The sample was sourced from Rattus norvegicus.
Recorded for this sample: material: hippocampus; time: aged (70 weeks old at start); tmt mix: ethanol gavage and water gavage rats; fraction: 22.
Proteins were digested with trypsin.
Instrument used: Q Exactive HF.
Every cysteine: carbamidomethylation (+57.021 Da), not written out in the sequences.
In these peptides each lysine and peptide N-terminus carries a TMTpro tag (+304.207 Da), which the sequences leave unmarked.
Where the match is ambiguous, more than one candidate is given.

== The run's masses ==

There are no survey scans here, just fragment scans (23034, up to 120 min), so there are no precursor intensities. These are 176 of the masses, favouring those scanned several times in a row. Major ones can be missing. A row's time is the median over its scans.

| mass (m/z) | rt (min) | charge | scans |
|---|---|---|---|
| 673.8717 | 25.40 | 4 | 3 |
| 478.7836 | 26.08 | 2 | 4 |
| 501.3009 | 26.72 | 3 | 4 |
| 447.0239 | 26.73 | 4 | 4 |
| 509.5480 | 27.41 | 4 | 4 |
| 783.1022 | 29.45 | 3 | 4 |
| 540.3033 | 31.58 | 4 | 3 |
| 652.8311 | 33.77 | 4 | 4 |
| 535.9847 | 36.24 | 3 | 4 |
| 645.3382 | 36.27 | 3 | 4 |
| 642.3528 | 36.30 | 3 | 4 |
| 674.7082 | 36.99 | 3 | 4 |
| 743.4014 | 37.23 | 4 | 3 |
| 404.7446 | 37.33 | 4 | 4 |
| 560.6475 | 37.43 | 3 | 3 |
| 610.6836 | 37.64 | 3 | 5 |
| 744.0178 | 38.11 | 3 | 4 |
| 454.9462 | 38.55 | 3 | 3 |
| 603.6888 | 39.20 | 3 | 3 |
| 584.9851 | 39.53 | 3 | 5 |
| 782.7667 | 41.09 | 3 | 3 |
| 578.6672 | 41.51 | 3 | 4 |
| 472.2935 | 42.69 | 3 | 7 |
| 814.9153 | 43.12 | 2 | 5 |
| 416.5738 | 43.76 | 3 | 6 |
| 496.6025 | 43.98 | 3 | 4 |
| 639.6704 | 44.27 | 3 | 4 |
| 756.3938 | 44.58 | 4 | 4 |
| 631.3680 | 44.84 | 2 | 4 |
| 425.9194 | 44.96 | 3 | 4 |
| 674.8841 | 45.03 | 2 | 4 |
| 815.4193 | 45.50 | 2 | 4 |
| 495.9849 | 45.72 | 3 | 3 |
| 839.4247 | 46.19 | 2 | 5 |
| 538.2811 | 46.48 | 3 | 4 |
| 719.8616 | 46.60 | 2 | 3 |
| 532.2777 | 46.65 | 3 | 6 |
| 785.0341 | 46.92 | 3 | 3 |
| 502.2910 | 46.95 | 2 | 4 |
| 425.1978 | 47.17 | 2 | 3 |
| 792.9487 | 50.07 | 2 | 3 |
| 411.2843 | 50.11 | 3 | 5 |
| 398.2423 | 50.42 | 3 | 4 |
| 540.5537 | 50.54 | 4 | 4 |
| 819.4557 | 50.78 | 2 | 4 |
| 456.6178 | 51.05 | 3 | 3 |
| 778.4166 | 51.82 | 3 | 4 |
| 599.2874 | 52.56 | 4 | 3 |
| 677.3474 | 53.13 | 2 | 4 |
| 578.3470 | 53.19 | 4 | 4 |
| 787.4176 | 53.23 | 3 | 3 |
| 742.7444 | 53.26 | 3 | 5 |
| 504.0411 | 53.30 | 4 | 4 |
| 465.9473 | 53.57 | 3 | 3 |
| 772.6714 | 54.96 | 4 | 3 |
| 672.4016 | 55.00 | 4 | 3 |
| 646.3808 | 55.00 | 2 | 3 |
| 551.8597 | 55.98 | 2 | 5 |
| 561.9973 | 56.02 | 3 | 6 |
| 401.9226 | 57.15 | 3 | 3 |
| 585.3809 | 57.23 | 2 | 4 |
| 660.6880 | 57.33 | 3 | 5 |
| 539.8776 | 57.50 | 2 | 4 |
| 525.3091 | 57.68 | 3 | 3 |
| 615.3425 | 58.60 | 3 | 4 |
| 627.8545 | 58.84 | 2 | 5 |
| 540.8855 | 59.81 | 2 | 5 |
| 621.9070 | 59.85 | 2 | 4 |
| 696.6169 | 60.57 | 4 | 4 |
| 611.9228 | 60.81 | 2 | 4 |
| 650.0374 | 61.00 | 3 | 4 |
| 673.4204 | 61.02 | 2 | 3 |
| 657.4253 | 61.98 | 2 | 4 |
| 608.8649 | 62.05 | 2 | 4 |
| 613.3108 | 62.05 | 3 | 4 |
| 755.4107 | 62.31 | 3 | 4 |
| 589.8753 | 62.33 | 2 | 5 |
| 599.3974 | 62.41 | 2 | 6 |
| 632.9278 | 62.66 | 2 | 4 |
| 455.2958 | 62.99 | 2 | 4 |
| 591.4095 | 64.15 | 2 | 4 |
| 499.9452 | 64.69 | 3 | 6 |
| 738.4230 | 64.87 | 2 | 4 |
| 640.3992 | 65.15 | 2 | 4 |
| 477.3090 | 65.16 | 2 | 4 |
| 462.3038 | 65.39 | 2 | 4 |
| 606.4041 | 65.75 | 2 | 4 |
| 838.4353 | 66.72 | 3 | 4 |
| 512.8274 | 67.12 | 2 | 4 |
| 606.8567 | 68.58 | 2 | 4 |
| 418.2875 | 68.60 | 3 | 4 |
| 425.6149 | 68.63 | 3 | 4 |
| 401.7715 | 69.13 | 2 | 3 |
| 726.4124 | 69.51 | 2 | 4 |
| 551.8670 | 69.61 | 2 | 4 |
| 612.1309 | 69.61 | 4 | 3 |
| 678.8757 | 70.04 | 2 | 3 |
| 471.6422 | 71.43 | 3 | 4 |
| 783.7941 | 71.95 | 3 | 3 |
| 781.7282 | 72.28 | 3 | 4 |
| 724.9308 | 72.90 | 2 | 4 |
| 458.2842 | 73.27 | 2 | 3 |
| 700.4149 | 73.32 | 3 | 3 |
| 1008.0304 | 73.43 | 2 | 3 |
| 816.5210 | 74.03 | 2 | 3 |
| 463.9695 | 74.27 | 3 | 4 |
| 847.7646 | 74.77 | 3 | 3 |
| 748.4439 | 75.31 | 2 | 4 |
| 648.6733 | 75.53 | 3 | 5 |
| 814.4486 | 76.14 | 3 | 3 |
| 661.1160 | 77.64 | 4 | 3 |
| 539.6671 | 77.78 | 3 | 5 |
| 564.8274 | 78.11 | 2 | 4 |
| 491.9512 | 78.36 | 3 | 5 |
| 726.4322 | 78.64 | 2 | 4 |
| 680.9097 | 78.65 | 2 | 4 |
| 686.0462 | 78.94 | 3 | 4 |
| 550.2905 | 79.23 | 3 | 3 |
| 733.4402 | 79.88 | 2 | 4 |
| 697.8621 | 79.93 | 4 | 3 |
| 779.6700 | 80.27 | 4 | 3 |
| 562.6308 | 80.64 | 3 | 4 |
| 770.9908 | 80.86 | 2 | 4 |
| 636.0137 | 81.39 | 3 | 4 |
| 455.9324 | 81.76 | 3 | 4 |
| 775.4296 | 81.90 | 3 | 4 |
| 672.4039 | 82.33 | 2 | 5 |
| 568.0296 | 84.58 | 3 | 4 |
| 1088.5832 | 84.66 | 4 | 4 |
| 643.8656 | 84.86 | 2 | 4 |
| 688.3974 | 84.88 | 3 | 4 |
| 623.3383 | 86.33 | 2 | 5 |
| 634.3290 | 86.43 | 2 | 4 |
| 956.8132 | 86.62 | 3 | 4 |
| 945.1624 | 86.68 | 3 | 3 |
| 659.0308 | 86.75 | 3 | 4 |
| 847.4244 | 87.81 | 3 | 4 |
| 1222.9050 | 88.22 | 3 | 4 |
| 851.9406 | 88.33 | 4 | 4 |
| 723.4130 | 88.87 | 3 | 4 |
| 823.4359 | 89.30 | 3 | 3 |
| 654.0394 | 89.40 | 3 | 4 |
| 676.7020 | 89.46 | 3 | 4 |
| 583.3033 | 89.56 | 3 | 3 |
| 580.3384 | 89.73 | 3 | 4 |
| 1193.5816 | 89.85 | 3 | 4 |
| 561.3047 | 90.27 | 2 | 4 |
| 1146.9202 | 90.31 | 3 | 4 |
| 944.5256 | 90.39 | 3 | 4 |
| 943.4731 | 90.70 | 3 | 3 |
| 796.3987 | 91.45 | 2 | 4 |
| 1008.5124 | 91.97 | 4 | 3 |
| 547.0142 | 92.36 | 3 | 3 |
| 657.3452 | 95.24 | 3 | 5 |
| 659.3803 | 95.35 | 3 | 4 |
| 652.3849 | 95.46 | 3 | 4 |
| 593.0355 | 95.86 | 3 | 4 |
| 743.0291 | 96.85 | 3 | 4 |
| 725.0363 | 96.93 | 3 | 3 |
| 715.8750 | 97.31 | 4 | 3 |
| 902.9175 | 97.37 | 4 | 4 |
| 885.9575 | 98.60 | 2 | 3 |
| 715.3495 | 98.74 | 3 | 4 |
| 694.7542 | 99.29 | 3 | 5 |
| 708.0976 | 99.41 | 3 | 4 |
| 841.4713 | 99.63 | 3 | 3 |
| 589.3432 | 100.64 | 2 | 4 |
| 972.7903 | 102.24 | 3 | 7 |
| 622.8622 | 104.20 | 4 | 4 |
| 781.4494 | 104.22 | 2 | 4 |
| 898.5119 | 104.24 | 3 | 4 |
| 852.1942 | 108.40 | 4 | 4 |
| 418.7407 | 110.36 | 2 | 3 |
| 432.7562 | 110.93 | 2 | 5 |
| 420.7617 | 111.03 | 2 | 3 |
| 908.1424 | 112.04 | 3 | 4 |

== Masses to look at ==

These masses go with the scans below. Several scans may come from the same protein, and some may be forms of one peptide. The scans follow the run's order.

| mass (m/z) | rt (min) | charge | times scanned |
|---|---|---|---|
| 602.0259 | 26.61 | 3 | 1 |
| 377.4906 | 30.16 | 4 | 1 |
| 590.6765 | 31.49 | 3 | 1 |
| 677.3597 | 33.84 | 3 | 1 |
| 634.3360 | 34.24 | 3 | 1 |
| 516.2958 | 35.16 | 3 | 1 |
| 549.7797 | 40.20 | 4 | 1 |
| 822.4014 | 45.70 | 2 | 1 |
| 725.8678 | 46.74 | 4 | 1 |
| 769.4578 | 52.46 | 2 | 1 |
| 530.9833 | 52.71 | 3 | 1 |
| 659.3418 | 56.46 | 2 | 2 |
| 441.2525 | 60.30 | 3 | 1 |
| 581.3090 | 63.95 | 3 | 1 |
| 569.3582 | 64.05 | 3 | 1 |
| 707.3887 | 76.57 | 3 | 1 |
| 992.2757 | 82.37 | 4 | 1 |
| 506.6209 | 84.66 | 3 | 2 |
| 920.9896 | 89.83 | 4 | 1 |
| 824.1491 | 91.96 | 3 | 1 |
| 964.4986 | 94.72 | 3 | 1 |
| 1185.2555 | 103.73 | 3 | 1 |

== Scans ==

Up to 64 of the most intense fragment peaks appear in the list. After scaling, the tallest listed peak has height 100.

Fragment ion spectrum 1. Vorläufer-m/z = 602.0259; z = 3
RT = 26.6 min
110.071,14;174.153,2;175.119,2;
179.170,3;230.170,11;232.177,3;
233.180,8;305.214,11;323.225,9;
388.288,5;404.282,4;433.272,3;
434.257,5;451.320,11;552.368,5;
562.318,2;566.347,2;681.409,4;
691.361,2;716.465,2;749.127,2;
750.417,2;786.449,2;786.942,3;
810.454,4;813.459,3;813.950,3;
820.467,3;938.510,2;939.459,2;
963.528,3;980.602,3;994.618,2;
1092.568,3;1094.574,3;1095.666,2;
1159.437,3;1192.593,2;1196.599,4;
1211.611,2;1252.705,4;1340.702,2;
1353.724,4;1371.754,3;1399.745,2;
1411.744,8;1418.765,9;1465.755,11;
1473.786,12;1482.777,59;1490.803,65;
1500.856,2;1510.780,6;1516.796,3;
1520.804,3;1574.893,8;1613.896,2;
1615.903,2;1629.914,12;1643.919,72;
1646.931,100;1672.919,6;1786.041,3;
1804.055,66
Annotation: 305.21 tag ion; 434.26 b1; 451.32 y1; 552.37 y2; 681.41 y3; 810.45 y4; 938.51 y5; 994.62 b3; 1252.71 b5; 1804.06 parent
Match: EKQEETK, 0.90
Protein: Protein preY, mitochondrial (Pyurf, Q5U1Z8)

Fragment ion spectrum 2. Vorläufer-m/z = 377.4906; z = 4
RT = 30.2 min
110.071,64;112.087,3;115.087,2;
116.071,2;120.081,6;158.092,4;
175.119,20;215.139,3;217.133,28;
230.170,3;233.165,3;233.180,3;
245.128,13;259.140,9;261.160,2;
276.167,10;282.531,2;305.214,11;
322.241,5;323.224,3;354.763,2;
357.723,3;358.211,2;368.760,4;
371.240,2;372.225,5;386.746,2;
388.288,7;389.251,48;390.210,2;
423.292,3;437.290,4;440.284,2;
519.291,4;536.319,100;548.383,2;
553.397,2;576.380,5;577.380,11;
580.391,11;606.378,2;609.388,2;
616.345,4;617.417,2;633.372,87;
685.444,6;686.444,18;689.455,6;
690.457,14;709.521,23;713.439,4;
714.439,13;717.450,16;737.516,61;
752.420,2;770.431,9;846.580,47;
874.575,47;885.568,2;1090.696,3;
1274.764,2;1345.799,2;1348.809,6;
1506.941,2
Annotation: 110.07 H immonium; 112.09 R-NH3 immonium; 120.08 F immonium; 158.09 y1-NH3; 175.12 y1; 215.14 internal-LT; 217.13 internal-PF-CO; 233.17 internal-FL-CO; 245.13 internal-PF; 259.14 y2-NH3; 261.16 internal-FL; 276.17 y2; 305.21 tag ion; 358.21 internal-PFL; 371.24 y3-H2O; 372.23 y3-NH3; 389.25 y3; 519.29 y4-NH3; 536.32 y4; 616.35 y5-NH3; 633.37 y5; 709.52 a1; 737.52 b1; 752.42 y6-H2O; 770.43 y6; 846.58 a2; 874.58 b2; 1506.94 parent
Match: KHPFLTR, 0.99
Protein: GID complex subunit 4 (Gid4, A0A8I6AAM6)

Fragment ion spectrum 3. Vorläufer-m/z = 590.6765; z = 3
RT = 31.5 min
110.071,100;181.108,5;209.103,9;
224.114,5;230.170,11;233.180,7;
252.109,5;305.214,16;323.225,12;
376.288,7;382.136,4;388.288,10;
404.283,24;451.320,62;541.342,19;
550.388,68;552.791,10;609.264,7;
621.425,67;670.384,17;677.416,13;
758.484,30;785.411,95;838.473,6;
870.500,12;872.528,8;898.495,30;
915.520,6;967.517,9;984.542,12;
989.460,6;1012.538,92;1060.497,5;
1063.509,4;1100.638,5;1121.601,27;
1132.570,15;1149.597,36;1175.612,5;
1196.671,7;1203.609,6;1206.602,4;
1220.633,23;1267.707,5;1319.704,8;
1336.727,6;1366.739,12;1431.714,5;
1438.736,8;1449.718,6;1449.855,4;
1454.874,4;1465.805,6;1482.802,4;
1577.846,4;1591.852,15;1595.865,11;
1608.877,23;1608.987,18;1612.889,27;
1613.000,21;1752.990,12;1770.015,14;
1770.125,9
Annotation: 110.07 H immonium; 181.11 internal-HA-CO; 209.10 internal-HA; 224.11 internal-NH-CO; 252.11 internal-NH; 305.21 tag ion; 376.29 a1; 382.14 internal-HED; 404.28 b1; 451.32 y1; 541.34 b2; 550.39 y2; 621.43 y3; 670.38 b3; 758.48 y4; 785.41 b4; 870.50 a5; 872.53 y5; 898.50 b5; 984.54 a6; 1012.54 b6; 1100.64 y7; 1121.60 a7; 1132.57 b7-NH3; 1149.60 b7; 1203.61 b8-NH3; 1220.63 b8; 1319.70 b9; 1366.74 y9; 1770.02 parent
Match: VHEDLNHAVK, 0.99
Protein: ubiquitinyl hydrolase 1 (Usp31, D3ZU27)
Looks chimeric with: LRVEHEQASQPTPEK, charge 4, m/z 590.08; its peaks: 677.42 y3; 1196.67 b7; 1267.71 b8; 1482.80 b10

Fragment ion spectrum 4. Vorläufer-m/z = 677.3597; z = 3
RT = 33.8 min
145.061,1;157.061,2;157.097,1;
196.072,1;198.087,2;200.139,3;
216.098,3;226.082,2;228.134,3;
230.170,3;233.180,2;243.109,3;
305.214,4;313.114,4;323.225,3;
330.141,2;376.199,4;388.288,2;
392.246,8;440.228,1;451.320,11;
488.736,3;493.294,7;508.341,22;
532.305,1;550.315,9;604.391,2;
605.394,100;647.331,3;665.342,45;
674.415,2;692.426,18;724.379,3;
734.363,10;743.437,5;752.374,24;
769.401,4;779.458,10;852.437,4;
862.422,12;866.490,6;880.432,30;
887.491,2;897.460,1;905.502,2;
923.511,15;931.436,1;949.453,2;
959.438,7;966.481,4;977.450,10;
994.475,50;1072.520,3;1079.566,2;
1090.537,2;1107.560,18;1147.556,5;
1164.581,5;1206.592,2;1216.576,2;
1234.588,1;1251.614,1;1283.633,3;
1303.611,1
Annotation: 145.06 internal-GS; 198.09 internal-SQ-H2O; 200.14 internal-NL-CO; 216.10 internal-SQ; 228.13 internal-NL; 243.11 internal-QN; 305.21 tag ion; 330.14 internal-SQN; 392.25 b1; 451.32 y1; 493.29 b2; 508.34 y2; 532.31 b3-H2O; 550.32 b3; 605.39 y3; 647.33 b4-H2O; 665.34 b4; 674.42 y4-H2O; 692.43 y4; 724.38 a5; 734.36 b5-H2O; 752.37 b5; 779.46 y5; 852.44 a6; 862.42 b6-H2O; 866.49 y6; 880.43 b6; 905.50 y7-H2O; 923.51 y7; 966.48 a7; 977.45 b7-NH3; 994.48 b7; 1079.57 a8; 1090.54 b8-NH3; 1107.56 b8; 1147.56 b9-NH3; 1164.58 b9; 1234.59 b10-NH3; 1251.61 b10
Match: STGDSQNLGSSSPGK, 0.99
Protein: Growth arrest-specific protein 7 (Gas7, A0A8I5ZM72)

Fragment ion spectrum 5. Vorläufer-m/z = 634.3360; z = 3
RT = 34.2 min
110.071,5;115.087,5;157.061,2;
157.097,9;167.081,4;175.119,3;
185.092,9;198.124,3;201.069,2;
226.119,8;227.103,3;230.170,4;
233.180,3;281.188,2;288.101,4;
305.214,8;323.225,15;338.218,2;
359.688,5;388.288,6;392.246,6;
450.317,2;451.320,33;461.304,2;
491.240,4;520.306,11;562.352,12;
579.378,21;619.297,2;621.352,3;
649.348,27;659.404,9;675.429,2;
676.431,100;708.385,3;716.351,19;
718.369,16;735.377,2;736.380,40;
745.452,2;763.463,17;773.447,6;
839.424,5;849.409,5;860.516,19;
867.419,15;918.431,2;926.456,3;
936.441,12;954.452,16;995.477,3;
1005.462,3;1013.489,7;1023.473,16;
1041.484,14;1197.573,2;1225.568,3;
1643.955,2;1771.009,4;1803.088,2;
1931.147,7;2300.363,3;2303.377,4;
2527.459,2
Annotation: 157.10 internal-SP-CO; 167.08 internal-SP-H2O; 185.09 internal-SP; 198.12 internal-PQ-CO; 226.12 internal-PQ; 305.21 tag ion; 392.25 b1; 451.32 y1; 520.31 b2; 562.35 y2-NH3; 579.38 y2; 621.35 a3; 649.35 b3; 659.40 y3-NH3; 676.43 y3; 708.39 a4; 718.37 b4-H2O; 736.38 b4; 745.45 y4-H2O; 763.46 y4; 839.42 a5; 849.41 b5-H2O; 860.52 y5; 867.42 b5; 926.46 a6; 936.44 b6-H2O; 954.45 b6; 1013.49 a7; 1023.47 b7-H2O; 1041.48 b7; 1197.57 a9; 1225.57 b9
Match: SQESMSSPSPQK, 0.99
Protein: ubiquitinyl hydrolase 1 (Usp31, D3ZU27)

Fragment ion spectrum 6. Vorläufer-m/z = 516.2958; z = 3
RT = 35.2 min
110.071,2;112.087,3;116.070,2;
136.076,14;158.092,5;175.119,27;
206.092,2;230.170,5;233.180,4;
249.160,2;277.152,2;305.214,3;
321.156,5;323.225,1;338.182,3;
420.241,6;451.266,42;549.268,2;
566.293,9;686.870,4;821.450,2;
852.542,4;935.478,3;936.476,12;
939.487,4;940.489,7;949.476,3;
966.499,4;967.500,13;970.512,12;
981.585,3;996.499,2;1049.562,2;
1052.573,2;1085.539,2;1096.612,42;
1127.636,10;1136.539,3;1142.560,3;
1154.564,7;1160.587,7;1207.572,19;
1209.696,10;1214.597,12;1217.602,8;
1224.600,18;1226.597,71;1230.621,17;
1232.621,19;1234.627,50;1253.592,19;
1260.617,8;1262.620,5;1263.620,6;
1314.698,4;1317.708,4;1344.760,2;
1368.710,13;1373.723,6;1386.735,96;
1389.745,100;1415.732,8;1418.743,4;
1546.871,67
Annotation: 112.09 R-NH3 immonium; 136.08 Y immonium; 158.09 y1-NH3; 175.12 y1; 305.21 tag ion; 321.16 y2-NH3; 338.18 y2; 420.24 b1; 451.27 y3; 549.27 y4-NH3; 566.29 y4; 852.54 b2; 981.59 b3; 1096.61 b4; 1127.64 y6; 1209.70 b5; 1546.87 parent
Match: DKEDLYR, 0.99
Protein: Uncharacterized protein C6orf136 homolog (Q6MG12)

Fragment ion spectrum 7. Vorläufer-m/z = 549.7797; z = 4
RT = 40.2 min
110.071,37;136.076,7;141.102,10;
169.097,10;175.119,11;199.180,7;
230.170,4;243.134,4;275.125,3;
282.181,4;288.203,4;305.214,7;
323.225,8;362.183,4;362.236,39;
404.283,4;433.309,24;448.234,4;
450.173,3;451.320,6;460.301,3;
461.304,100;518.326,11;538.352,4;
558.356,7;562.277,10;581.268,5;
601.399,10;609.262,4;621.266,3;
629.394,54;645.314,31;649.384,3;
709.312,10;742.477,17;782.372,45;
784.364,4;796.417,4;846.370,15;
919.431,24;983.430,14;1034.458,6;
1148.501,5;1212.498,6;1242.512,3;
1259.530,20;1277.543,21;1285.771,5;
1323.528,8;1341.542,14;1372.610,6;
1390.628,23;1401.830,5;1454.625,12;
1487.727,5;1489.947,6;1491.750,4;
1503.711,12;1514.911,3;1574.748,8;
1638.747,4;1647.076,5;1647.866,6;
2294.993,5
Annotation: 110.07 H immonium; 141.10 internal-PA-CO; 169.10 internal-PA; 175.12 y1; 243.13 internal-IE; 275.13 internal-HH; 282.18 internal-PAL; 288.20 y2; 305.21 tag ion; 362.24 b1; 433.31 a2; 448.23 y3; 461.30 b2; 558.36 b3; 562.28 y4; 601.40 a4; 629.39 b4; 645.31 y5-CH4SO; 709.31 y5; 742.48 b5; 782.37 y6-CH4SO; 784.36 y12^2; 846.37 y6; 919.43 y7-CH4SO; 983.43 y7; 1034.46 y8-CH4SO; 1148.50 y9-CH4SO; 1212.50 y9; 1277.54 y10-CH4SO; 1323.53 y10-H2O; 1341.54 y10; 1390.63 y11-CH4SO; 1454.63 y11; 1503.71 y12-CH4SO; 1574.75 y13-CH4SO; 1638.75 y13
Match: GVPALIENDHHM[Oxidation]NCIR, 0.99
Protein: Glycogen debranching enzyme (Agl, A6HVA9)

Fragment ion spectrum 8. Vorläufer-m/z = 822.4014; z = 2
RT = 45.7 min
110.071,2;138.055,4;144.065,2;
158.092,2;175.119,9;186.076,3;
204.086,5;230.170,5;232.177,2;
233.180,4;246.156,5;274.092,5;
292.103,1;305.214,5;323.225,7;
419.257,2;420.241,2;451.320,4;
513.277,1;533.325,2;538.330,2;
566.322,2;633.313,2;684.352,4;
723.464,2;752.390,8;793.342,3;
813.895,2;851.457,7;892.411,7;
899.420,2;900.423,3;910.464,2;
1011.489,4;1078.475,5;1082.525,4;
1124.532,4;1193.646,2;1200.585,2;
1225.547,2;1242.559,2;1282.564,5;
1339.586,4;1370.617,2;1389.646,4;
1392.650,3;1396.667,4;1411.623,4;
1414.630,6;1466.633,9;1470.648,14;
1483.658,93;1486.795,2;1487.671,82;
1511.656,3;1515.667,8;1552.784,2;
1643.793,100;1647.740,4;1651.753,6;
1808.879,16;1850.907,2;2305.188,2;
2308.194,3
Annotation: 158.09 y1-NH3; 175.12 y1; 305.21 tag ion; 419.26 b2; 538.33 a3; 566.32 b3; 633.31 y5; 752.39 b5; 793.34 y6; 813.90 parent-NH3^2; 851.46 b6; 892.41 y7; 1011.49 b7; 1078.48 y9; 1082.53 b8; 1225.55 y10; 1242.56 b9; 1282.56 y11; 1370.62 b10; 1643.79 parent
Match: GGFGEVCACQVR, 0.90
Protein: G protein-coupled receptor kinase 4 (Grk4, P70507) (or a close relative)

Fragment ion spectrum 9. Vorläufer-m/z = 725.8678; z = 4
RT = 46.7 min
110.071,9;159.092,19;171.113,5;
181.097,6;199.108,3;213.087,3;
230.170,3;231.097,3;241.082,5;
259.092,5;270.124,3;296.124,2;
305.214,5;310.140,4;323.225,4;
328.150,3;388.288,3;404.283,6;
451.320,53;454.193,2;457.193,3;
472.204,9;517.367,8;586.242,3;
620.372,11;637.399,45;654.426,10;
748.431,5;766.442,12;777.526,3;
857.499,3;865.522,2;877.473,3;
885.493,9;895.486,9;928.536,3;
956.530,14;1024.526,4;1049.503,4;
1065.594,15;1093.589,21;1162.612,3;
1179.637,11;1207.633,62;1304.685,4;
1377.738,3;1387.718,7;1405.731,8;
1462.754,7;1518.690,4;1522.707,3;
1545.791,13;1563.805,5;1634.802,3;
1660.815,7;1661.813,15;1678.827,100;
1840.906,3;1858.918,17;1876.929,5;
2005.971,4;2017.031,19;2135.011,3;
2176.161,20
Annotation: 110.07 H immonium; 159.09 W immonium; 171.11 internal-PT-CO; 181.10 internal-PT-H2O; 199.11 internal-PT; 213.09 internal-DP; 231.10 internal-TE; 241.08 internal-EE-H2O; 259.09 internal-EE; 305.21 tag ion; 310.14 internal-PTE-H2O; 328.15 internal-PTE; 404.28 b1; 451.32 y1; 457.19 internal-PTEE; 472.20 internal-PTGTD; 517.37 b2; 620.37 y2-NH3; 637.40 y2; 654.43 b3; 748.43 y3-H2O; 766.44 y3; 857.50 a5; 877.47 y4-H2O; 885.49 b5; 895.49 y4; 928.54 a6; 956.53 b6; 1024.53 y5; 1065.59 a7; 1093.59 b7; 1179.64 a8; 1207.63 b8; 1304.69 b9; 1377.74 a10; 1387.72 b10-H2O; 1405.73 b10; 1462.75 b11; 1545.79 b12-H2O; 1563.81 b12; 1660.82 b13-H2O; 1661.81 b13-NH3; 1678.83 b13; 1858.92 b15-H2O; 1876.93 b15; 2005.97 b16; 2135.01 b17
Match: VLHACAHNPTGTDPTEEEWK, 0.99
Protein: Aspartate aminotransferase, cytoplasmic (Got1, P13221)

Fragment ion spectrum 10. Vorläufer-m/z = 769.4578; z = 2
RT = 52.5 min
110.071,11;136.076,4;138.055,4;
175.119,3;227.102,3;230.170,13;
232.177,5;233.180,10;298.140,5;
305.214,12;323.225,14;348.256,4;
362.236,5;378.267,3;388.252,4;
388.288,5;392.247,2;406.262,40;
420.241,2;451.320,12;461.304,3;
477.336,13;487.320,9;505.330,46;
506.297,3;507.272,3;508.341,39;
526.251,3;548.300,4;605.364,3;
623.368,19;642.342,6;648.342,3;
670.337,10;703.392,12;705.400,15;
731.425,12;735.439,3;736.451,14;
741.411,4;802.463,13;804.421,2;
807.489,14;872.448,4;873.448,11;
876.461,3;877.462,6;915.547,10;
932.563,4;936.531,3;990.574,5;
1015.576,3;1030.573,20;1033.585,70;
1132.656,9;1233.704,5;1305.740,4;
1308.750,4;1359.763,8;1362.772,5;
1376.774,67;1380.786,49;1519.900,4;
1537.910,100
Annotation: 227.10 internal-PE; 298.14 internal-PEA; 305.21 tag ion; 378.27 a1; 406.26 b1; 451.32 y1; 477.34 a2; 487.32 b2-H2O; 505.33 b2; 508.34 y2; 526.25 internal-PEAID; 605.36 y3-H2O; 623.37 y3; 731.43 b4; 736.45 y4; 802.46 b5; 807.49 y5; 915.55 b6; 936.53 y6; 1015.58 y7-H2O; 1030.57 b7; 1033.59 y7; 1132.66 y8; 1537.91 parent
Match: TVPEAIDGK, 0.99
Protein: Contactin-3 (Cntn3, Q62682)

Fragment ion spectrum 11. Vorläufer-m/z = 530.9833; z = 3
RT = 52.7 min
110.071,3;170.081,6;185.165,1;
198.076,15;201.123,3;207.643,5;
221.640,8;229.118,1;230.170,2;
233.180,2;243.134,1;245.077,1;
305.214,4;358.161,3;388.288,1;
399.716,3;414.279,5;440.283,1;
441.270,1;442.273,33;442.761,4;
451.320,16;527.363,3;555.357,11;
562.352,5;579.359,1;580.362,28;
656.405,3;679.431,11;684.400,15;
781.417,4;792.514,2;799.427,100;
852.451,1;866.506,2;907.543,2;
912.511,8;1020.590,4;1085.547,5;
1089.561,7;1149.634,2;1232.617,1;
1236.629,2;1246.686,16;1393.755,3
Annotation: 110.07 H immonium; 201.12 internal-DL-CO; 221.64 b1^2; 229.12 internal-DL; 243.13 internal-LE; 245.08 internal-ED; 305.21 tag ion; 358.16 internal-LED; 414.28 a1; 442.27 b1; 451.32 y1; 527.36 a2; 555.36 b2; 562.35 y2-H2O; 580.36 y2; 656.41 a3; 679.43 y3; 684.40 b3; 781.42 b4-H2O; 792.51 y4; 799.43 b4; 907.54 y5; 912.51 b5
Match: HLEDLVEK, 0.99
Protein: Ribosome-binding protein 1 (Rrbp1, F1M853)

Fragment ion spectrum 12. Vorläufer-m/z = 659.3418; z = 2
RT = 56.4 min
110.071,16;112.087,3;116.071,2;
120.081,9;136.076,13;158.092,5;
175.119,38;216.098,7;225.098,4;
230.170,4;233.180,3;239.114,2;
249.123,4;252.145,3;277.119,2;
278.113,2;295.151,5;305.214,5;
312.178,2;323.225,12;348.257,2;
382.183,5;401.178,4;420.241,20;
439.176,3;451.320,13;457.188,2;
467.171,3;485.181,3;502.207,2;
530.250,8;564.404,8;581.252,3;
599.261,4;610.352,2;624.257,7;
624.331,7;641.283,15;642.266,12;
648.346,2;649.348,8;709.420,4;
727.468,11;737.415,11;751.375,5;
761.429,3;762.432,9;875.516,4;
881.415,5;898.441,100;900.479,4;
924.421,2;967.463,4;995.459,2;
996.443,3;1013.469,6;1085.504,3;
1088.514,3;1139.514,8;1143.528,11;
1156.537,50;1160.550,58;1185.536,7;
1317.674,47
Annotation: 112.09 R-NH3 immonium; 120.08 F immonium; 136.08 Y immonium; 158.09 y1-NH3; 175.12 y1; 305.21 tag ion; 401.18 y3-NH3; 420.24 b1; 624.33 b3; 709.42 a4; 737.42 b4; 751.38 y6; 881.42 y7-NH3; 898.44 y7; 900.48 b5; 1317.67 parent
Match: N[Deamidated]FGLYNER, 0.99
Protein: Aspartate aminotransferase, cytoplasmic (Got1, P13221)

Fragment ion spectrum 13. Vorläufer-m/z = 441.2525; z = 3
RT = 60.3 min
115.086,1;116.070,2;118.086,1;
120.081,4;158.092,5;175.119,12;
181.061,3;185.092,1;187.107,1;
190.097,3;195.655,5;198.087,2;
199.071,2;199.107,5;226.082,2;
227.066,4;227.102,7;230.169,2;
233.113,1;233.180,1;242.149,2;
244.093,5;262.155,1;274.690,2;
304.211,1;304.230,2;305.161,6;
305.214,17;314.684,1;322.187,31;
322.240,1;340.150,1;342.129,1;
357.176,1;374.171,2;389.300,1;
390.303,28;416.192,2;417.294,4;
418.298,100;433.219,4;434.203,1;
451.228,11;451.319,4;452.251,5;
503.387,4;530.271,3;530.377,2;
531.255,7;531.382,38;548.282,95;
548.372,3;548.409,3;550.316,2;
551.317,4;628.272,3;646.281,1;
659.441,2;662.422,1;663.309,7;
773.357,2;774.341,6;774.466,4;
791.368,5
Annotation: 120.08 F immonium; 158.09 y1-NH3; 175.12 y1; 199.11 internal-PE-CO; 227.10 internal-PE; 242.15 internal-IQ; 244.09 internal-QD; 305.16 y2-NH3; 305.21 tag ion; 322.19 y2; 342.13 internal-DPE; 357.18 internal-IQD; 374.17 internal-PEF; 390.30 a1; 418.30 b1; 433.22 y3-H2O; 434.20 y3-NH3; 451.23 y3; 503.39 a2; 530.27 y4-H2O; 531.26 y4-NH3; 531.38 b2; 548.28 y4; 646.28 y5-NH3; 659.44 b3; 663.31 y5; 773.36 y6-H2O; 774.34 y6-NH3; 774.47 b4; 791.37 y6
Match: IIQDPEFR, 0.99
Protein: Glycogen debranching enzyme (Agl, A6HVA9)

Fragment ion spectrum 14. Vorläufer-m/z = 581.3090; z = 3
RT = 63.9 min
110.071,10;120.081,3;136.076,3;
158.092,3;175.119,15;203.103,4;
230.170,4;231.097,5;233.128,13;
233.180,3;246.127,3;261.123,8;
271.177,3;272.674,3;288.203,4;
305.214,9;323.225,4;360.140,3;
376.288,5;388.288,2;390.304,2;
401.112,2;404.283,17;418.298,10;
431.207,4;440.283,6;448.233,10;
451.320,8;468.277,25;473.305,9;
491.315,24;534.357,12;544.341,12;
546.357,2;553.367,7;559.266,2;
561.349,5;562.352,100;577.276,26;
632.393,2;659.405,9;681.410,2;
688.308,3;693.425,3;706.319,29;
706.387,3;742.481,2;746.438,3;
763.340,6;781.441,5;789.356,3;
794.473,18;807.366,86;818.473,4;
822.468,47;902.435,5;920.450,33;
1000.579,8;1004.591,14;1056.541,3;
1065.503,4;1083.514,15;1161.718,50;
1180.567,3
Annotation: 136.08 Y immonium; 158.09 y1-NH3; 175.12 y1; 203.10 internal-TE-CO; 231.10 internal-TE; 233.13 internal-PY-CO; 261.12 internal-PY; 271.18 y2-NH3; 288.20 y2; 305.21 tag ion; 360.14 internal-TEE; 376.29 a1; 404.28 b1; 431.21 y3-NH3; 448.23 y3; 473.31 b2-H2O; 491.32 b2; 534.36 a3; 544.34 b3-H2O; 559.27 y4-H2O; 562.35 b3; 577.28 y4; 659.41 b4; 688.31 y5-H2O; 706.32 y5; 789.36 y6-H2O; 794.47 a5; 807.37 y6; 822.47 b5; 902.44 y7-H2O; 920.45 y7; 1065.50 y8-H2O; 1083.51 y8; 1180.57 y9
Match: VSAPYITEECLR, 0.99
Protein: Ubiquitin-protein ligase E3C (Ube3c, D3ZHB7)

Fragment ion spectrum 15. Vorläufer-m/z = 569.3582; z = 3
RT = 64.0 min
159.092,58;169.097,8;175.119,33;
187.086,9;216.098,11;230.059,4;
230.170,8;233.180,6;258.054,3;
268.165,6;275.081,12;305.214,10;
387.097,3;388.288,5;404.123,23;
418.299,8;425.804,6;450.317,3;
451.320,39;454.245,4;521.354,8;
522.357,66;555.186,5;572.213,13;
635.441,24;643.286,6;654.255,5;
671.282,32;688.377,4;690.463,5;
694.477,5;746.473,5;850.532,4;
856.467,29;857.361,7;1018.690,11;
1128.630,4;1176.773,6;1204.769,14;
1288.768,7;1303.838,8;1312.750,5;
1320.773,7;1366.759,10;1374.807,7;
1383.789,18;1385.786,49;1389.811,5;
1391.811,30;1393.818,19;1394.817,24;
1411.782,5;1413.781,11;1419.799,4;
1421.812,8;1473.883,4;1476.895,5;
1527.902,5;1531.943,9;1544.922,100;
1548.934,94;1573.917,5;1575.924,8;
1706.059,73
Annotation: 159.09 W immonium; 175.12 y1; 305.21 tag ion; 418.30 b1; 425.80 b2^2; 688.38 y5; 856.47 y7; 1018.69 b4; 1176.77 a5; 1204.77 b5; 1288.77 y8; 1303.84 b6; 1531.94 b8; 1706.06 parent
Match: LKPAWVLDR, 0.98
Protein: Glycogen debranching enzyme (Agl, A6HVA9)

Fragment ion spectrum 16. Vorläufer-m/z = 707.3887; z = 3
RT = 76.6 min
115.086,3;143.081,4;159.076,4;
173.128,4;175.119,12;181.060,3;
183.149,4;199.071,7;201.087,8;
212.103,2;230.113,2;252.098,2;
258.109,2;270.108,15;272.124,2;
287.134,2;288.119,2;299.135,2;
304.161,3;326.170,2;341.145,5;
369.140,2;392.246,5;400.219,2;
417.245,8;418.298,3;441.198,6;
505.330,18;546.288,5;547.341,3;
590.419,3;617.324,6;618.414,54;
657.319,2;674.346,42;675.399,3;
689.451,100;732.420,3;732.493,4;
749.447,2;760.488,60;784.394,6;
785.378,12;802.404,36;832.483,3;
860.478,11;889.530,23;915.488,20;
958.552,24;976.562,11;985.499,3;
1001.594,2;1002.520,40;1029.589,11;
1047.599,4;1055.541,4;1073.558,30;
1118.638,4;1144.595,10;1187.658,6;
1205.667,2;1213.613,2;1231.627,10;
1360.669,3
Annotation: 115.09 internal-AA-CO; 143.08 internal-AA; 159.08 internal-SA; 175.12 y1; 201.09 internal-AE; 212.10 internal-SAA-H2O; 230.11 internal-SAA; 258.11 internal-GAE; 270.11 internal-AES-H2O; 272.12 internal-AAE; 287.13 y2-NH3; 288.12 internal-AES; 304.16 y2; 392.25 b1; 400.22 y3-NH3; 417.25 y3; 505.33 b2; 546.29 y4; 590.42 a3; 617.32 y5; 618.41 b3; 657.32 y6-NH3; 674.35 y6; 689.45 b4; 732.49 a5; 760.49 b5; 784.39 y7-H2O; 785.38 y7-NH3; 802.40 y7; 889.53 b6; 915.49 y8; 958.55 b7-H2O; 976.56 b7; 985.50 y9-NH3; 1002.52 y9; 1029.59 b8-H2O; 1047.60 b8; 1055.54 y10-H2O; 1073.56 y10; 1118.64 b9; 1144.60 y11; 1187.66 b10-H2O; 1205.67 b10; 1213.61 y12-H2O; 1231.63 y12; 1360.67 y13
Match: SLLAAESAASLQGAELER, 0.99
Protein: Proton myo-inositol cotransporter (Slc2a13, Q921A2)

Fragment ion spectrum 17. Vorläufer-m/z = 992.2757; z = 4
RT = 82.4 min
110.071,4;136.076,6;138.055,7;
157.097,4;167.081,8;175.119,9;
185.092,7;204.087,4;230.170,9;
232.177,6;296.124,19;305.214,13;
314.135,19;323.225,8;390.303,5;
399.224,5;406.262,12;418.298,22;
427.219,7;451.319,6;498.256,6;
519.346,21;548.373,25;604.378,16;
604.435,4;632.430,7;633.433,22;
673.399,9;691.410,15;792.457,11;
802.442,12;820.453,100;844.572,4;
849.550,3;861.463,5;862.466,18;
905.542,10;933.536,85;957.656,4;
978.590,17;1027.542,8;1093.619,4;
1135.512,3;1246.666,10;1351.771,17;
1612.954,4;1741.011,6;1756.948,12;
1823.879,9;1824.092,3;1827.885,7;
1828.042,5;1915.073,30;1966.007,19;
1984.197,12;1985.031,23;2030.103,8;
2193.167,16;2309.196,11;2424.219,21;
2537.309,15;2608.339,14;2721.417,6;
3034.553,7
Annotation: 136.08 Y immonium; 157.10 internal-PS-CO; 167.08 internal-PS-H2O; 175.12 y1; 185.09 internal-PS; 296.12 internal-PSE-H2O; 305.21 tag ion; 314.14 internal-PSE; 390.30 a1; 418.30 b1; 427.22 internal-SEIP; 498.26 internal-PSEIA; 604.38 b2; 673.40 b3-H2O; 691.41 b3; 792.46 a4; 802.44 b4-H2O; 820.45 b4; 849.55 y4; 905.54 a5; 933.54 b5; 978.59 y5; 1093.62 y6; 1246.67 b8; 1612.95 y8; 1741.01 y10; 1828.04 y11; 1915.07 y12; 2030.10 y13; 2193.17 y14
Match: LWSEIPSEIAIDDYDSSGASKDEIKER, 0.99
Protein: Inositol 1,4,5-trisphosphate-gated calcium channel ITPR1 (Itpr1, P29994)

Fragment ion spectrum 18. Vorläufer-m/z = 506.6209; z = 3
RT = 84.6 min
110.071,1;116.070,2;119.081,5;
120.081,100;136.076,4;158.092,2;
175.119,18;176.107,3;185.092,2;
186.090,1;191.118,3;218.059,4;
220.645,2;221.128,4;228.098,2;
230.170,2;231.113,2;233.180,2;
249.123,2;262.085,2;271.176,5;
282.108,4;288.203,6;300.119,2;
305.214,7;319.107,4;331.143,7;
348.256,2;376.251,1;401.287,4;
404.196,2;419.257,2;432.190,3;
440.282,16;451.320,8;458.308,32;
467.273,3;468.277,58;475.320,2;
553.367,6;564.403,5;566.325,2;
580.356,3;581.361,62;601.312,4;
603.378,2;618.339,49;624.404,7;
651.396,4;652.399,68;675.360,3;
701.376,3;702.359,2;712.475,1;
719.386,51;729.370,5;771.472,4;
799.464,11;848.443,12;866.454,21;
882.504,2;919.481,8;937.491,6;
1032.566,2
Annotation: 120.08 F immonium; 136.08 Y immonium; 158.09 y1-NH3; 175.12 y1; 218.06 internal-CG; 221.13 internal-FT-CO; 231.11 internal-FT-H2O; 249.12 internal-FT; 262.09 internal-TC; 271.18 y2-NH3; 288.20 y2; 305.21 tag ion; 319.11 internal-TCG; 331.14 internal-CGL; 401.29 y3; 432.19 internal-TCGL; 440.28 a1; 458.31 y4; 468.28 b1; 553.37 a2; 581.36 b2; 601.31 y5-NH3; 618.34 y5; 624.40 a3; 652.40 b3; 701.38 y6-H2O; 702.36 y6-NH3; 719.39 y6; 771.47 a4; 799.46 b4; 848.44 y7-H2O; 866.45 y7; 882.50 b5-H2O; 919.48 y8-H2O; 937.49 y8; 1032.57 y9-H2O
Match: YLAFTCGLIR, 0.99
Protein: Trafficking protein particle complex subunit 6B (Trappc6b, D3ZES2)

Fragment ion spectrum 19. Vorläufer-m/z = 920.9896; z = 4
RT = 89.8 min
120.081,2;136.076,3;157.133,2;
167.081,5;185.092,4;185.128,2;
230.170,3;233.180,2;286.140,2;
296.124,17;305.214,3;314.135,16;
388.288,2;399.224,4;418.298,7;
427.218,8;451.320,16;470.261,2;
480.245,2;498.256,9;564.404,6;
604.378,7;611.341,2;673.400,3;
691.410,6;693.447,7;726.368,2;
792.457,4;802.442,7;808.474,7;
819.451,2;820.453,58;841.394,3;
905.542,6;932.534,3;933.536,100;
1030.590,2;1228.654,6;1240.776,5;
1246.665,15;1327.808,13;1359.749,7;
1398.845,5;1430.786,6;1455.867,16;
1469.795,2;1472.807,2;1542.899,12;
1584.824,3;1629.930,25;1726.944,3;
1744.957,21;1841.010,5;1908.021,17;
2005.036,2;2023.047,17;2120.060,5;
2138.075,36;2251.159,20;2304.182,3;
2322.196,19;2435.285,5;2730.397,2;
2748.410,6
Relative to scan 17, this peptide measures about 285.14 Da lighter. Shared peaks include that scan's b1, b2, b3, b4, b5 and b8. Shifted by that mass: scan 17's y4 to 564.40 (y2 here), y5 to 693.45 (y3 here), y6 to 808.47 (y4 here), y8 to 1327.81 (y6 here), y10 to 1455.87 (y8 here).
Annotation: 136.08 Y immonium; 157.13 internal-IA-CO; 167.08 internal-PS-H2O; 185.09 internal-PS; 185.13 internal-IA; 296.12 internal-PSE-H2O; 305.21 tag ion; 314.14 internal-PSE; 418.30 b1; 427.22 internal-SEIP; 451.32 y1; 498.26 internal-PSEIA; 564.40 y2; 604.38 b2; 611.34 internal-PSEIAI; 673.40 b3-H2O; 691.41 b3; 693.45 y3; 792.46 a4; 802.44 b4-H2O; 808.47 y4; 820.45 b4; 905.54 a5; 933.54 b5; 1030.59 b6; 1228.65 b8-H2O; 1240.78 y5; 1246.67 b8; 1327.81 y6; 1359.75 b9; 1398.85 y7; 1430.79 b10; 1455.87 y8; 1542.90 y9; 1629.93 y10; 1726.94 y11-H2O; 1744.96 y11; 1908.02 y12; 2005.04 y13-H2O; 2023.05 y13; 2120.06 y14-H2O; 2138.08 y14; 2251.16 y15; 2304.18 y16-H2O; 2322.20 y16; 2435.29 y17; 2730.40 y20-H2O; 2748.41 y20
Match: LWSEIPSEIAIDDYDSSGASKDEIK, 0.99
Protein: Inositol 1,4,5-trisphosphate-gated calcium channel ITPR1 (Itpr1, P29994)

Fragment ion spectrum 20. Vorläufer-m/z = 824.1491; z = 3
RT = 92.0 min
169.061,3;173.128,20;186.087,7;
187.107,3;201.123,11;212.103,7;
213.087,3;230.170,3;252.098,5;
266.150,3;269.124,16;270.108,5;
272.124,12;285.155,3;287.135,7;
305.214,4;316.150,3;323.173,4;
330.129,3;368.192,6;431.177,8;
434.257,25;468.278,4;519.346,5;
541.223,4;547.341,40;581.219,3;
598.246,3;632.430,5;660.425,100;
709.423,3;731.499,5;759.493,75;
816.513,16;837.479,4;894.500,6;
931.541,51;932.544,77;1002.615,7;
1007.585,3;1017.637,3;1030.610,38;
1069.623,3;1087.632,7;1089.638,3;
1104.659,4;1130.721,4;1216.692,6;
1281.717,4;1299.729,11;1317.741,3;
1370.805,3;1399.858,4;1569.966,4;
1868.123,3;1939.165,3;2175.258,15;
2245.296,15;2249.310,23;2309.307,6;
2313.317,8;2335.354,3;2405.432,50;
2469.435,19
Annotation: 305.21 tag ion; 468.28 b1; 709.42 b4; 837.48 b5; 894.50 b6; 1007.59 b7; 1017.64 y6; 1130.72 y7; 1399.86 y10-CH4SO; 1569.97 y12-CH4SO; 1868.12 y15-CH4SO; 1939.17 y16-CH4SO
Match: YAGLQGLM[Oxidation]SVLAEIRPK, 0.90
Protein: Glycogen debranching enzyme (Agl, A6HVA9)

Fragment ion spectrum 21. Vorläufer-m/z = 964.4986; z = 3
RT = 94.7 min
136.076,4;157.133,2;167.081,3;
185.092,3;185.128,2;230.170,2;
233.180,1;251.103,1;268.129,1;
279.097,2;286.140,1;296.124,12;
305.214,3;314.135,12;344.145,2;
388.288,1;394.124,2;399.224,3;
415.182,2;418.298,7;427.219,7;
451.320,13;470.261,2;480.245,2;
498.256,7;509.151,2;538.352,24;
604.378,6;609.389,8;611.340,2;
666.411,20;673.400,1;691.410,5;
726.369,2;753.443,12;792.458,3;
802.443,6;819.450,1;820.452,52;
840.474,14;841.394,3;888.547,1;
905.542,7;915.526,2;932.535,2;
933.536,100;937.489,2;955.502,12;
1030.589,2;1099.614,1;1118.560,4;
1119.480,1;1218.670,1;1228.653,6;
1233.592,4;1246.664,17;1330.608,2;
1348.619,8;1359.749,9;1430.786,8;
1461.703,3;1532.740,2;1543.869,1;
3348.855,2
Relative to scan 19, this peptide measures about 789.46 Da lighter. Recurring here: that scan's b3, b4, b5, b6, b8, b9, b10 and y1. Moved by the same mass: that scan's y6 to 538.35 (y2 here), y7 to 609.39 (y3 here), y8 to 666.41 (y4 here), y9 to 753.44 (y5 here), y10 to 840.47 (y6 here).
Annotation: 136.08 Y immonium; 157.13 internal-IA-CO; 167.08 internal-PS-H2O; 185.09 internal-PS; 185.13 internal-IA; 251.10 internal-DY-CO; 279.10 internal-DY; 296.12 internal-PSE-H2O; 305.21 tag ion; 314.14 internal-PSE; 344.15 internal-IDD; 394.12 internal-DDY; 415.18 internal-AIDD; 418.30 b1; 427.22 internal-SEIP; 451.32 y1; 498.26 internal-PSEIA; 509.15 internal-DDYD; 538.35 y2; 604.38 b2; 609.39 y3; 611.34 internal-PSEIAI; 666.41 y4; 673.40 b3-H2O; 691.41 b3; 753.44 y5; 792.46 a4; 802.44 b4-H2O; 820.45 b4; 840.47 y6; 905.54 a5; 915.53 b5-H2O; 933.54 b5; 937.49 y7-H2O; 955.50 y7; 1030.59 b6; 1099.61 b7-H2O; 1118.56 y8; 1218.67 a8; 1228.65 b8-H2O; 1233.59 y9; 1246.66 b8; 1330.61 y10-H2O; 1348.62 y10; 1359.75 b9; 1430.79 b10; 1461.70 y11; 1532.74 y12; 1543.87 b11
Match: LWSEIPSEIAIDDYDSSGASK, 0.99
Protein: Inositol 1,4,5-trisphosphate-gated calcium channel ITPR1 (Itpr1, P29994)

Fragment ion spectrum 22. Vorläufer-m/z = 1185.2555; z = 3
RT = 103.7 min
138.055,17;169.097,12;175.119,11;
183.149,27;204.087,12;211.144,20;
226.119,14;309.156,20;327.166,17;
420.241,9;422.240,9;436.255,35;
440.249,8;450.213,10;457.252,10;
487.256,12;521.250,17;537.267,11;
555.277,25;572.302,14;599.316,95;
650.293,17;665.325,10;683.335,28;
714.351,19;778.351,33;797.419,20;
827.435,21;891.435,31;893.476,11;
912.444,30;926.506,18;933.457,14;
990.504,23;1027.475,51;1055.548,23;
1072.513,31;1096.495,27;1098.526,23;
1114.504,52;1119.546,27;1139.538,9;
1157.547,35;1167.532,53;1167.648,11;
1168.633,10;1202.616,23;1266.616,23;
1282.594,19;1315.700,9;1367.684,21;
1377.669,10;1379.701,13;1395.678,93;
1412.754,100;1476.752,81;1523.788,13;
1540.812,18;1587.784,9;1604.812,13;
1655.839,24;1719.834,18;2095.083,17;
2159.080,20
Annotation: 169.10 internal-AP; 175.12 y1; 183.15 internal-PL-CO; 211.14 internal-PL; 226.12 internal-QP; 327.17 internal-PAGT; 436.26 b1; 440.25 internal-PAGTL; 450.21 y3; 457.25 y4-CH4SO; 487.26 internal-PLFE; 521.25 y4; 555.28 internal-PAGTLD; 599.32 b2; 650.29 y5; 714.35 y6-CH4SO; 778.35 y6; 797.42 b4; 827.44 y7-CH4SO; 891.44 y7; 912.44 b5; 926.51 y8-CH4SO; 990.50 y8; 1027.48 b6; 1055.55 y9-CH4SO; 1096.50 b7-H2O; 1114.50 b7; 1119.55 y9; 1167.53 b8-H2O; 1202.62 y10-CH4SO; 1266.62 y10; 1282.59 b9; 1315.70 y11-CH4SO; 1367.68 a10; 1377.67 b10-H2O; 1379.70 y11; 1395.68 b10; 1412.75 y12-CH4SO; 1476.75 y12; 1540.81 y13-CH4SO; 1587.78 y13-NH3; 1604.81 y13; 1655.84 y14-CH4SO; 1719.83 y14; 2095.08 y19-CH4SO; 2159.08 y19
Match: MYPTDDSAPLPAGTLDQPLFEVIQEAM[Oxidation]QR, 0.99
Protein: Glycogen debranching enzyme (Agl, A6HVA9)

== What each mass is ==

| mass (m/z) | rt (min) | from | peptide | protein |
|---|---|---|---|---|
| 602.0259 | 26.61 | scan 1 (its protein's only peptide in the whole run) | EKQEETK | Pyurf (rests on one peptide) |
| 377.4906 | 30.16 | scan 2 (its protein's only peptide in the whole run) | KHPFLTR | Gid4 (rests on one peptide) |
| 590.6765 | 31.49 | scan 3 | VHEDLNHAVK | Usp31 |
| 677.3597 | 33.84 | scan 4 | STGDSQNLGSSSPGK | Gas7 |
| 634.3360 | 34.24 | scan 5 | SQESMSSPSPQK | Usp31 |
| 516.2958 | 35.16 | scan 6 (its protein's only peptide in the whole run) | DKEDLYR | Uncharacterized protein C6orf136 homolog (Q6MG12) (rests on one peptide) |
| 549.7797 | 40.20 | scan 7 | GVPALIENDHHM[Oxidation]NCIR | Agl |
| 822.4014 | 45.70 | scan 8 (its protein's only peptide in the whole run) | GGFGEVCACQVR | Grk4 (or a close relative) (rests on one peptide) |
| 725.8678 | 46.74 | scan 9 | VLHACAHNPTGTDPTEEEWK | Got1 |
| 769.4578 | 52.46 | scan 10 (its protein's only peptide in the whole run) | TVPEAIDGK | Cntn3 (rests on one peptide) |
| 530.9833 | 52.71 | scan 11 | HLEDLVEK | Rrbp1 |
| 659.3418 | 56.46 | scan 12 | N[Deamidated]FGLYNER | Got1 |
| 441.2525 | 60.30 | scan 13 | IIQDPEFR | Agl |
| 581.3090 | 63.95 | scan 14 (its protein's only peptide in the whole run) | VSAPYITEECLR | Ube3c (rests on one peptide) |
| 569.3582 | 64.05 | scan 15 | LKPAWVLDR | Agl |
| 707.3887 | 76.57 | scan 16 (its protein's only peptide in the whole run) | SLLAAESAASLQGAELER | Slc2a13 (rests on one peptide) |
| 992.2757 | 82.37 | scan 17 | LWSEIPSEIAIDDYDSSGASKDEIKER | Itpr1 |
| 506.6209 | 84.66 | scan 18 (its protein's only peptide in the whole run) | YLAFTCGLIR | Trappc6b (rests on one peptide) |
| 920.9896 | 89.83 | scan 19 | LWSEIPSEIAIDDYDSSGASKDEIK | Itpr1 |
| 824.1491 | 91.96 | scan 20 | YAGLQGLM[Oxidation]SVLAEIRPK | Agl |
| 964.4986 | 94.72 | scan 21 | LWSEIPSEIAIDDYDSSGASK | Itpr1 |
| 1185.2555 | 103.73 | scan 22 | MYPTDDSAPLPAGTLDQPLFEVIQEAM[Oxidation]QR | Agl |

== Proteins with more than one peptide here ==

- Scans 3 and 5: 2 peptides of ubiquitinyl hydrolase 1 (Usp31, D3ZU27). These scans cover residues 237-246 and 1098-1109 of its 1349 residues.
- Scans 7, 13, 15, 20 and 22: 5 peptides of Glycogen debranching enzyme (Agl, A6HVA9). These scans cover residues 244-252, 270-285, 335-342, 933-949 and 1182-1210 of its 1532 residues.
- Scans 9 and 12: 2 peptides of Aspartate aminotransferase, cytoplasmic (Got1, P13221). These scans cover residues 188-207 and 260-267 of its 413 residues.
- Scans 17, 19 and 21: 3 peptides of Inositol 1,4,5-trisphosphate-gated calcium channel ITPR1 (Itpr1, P29994). These scans cover residues 806-832 of its 2750 residues.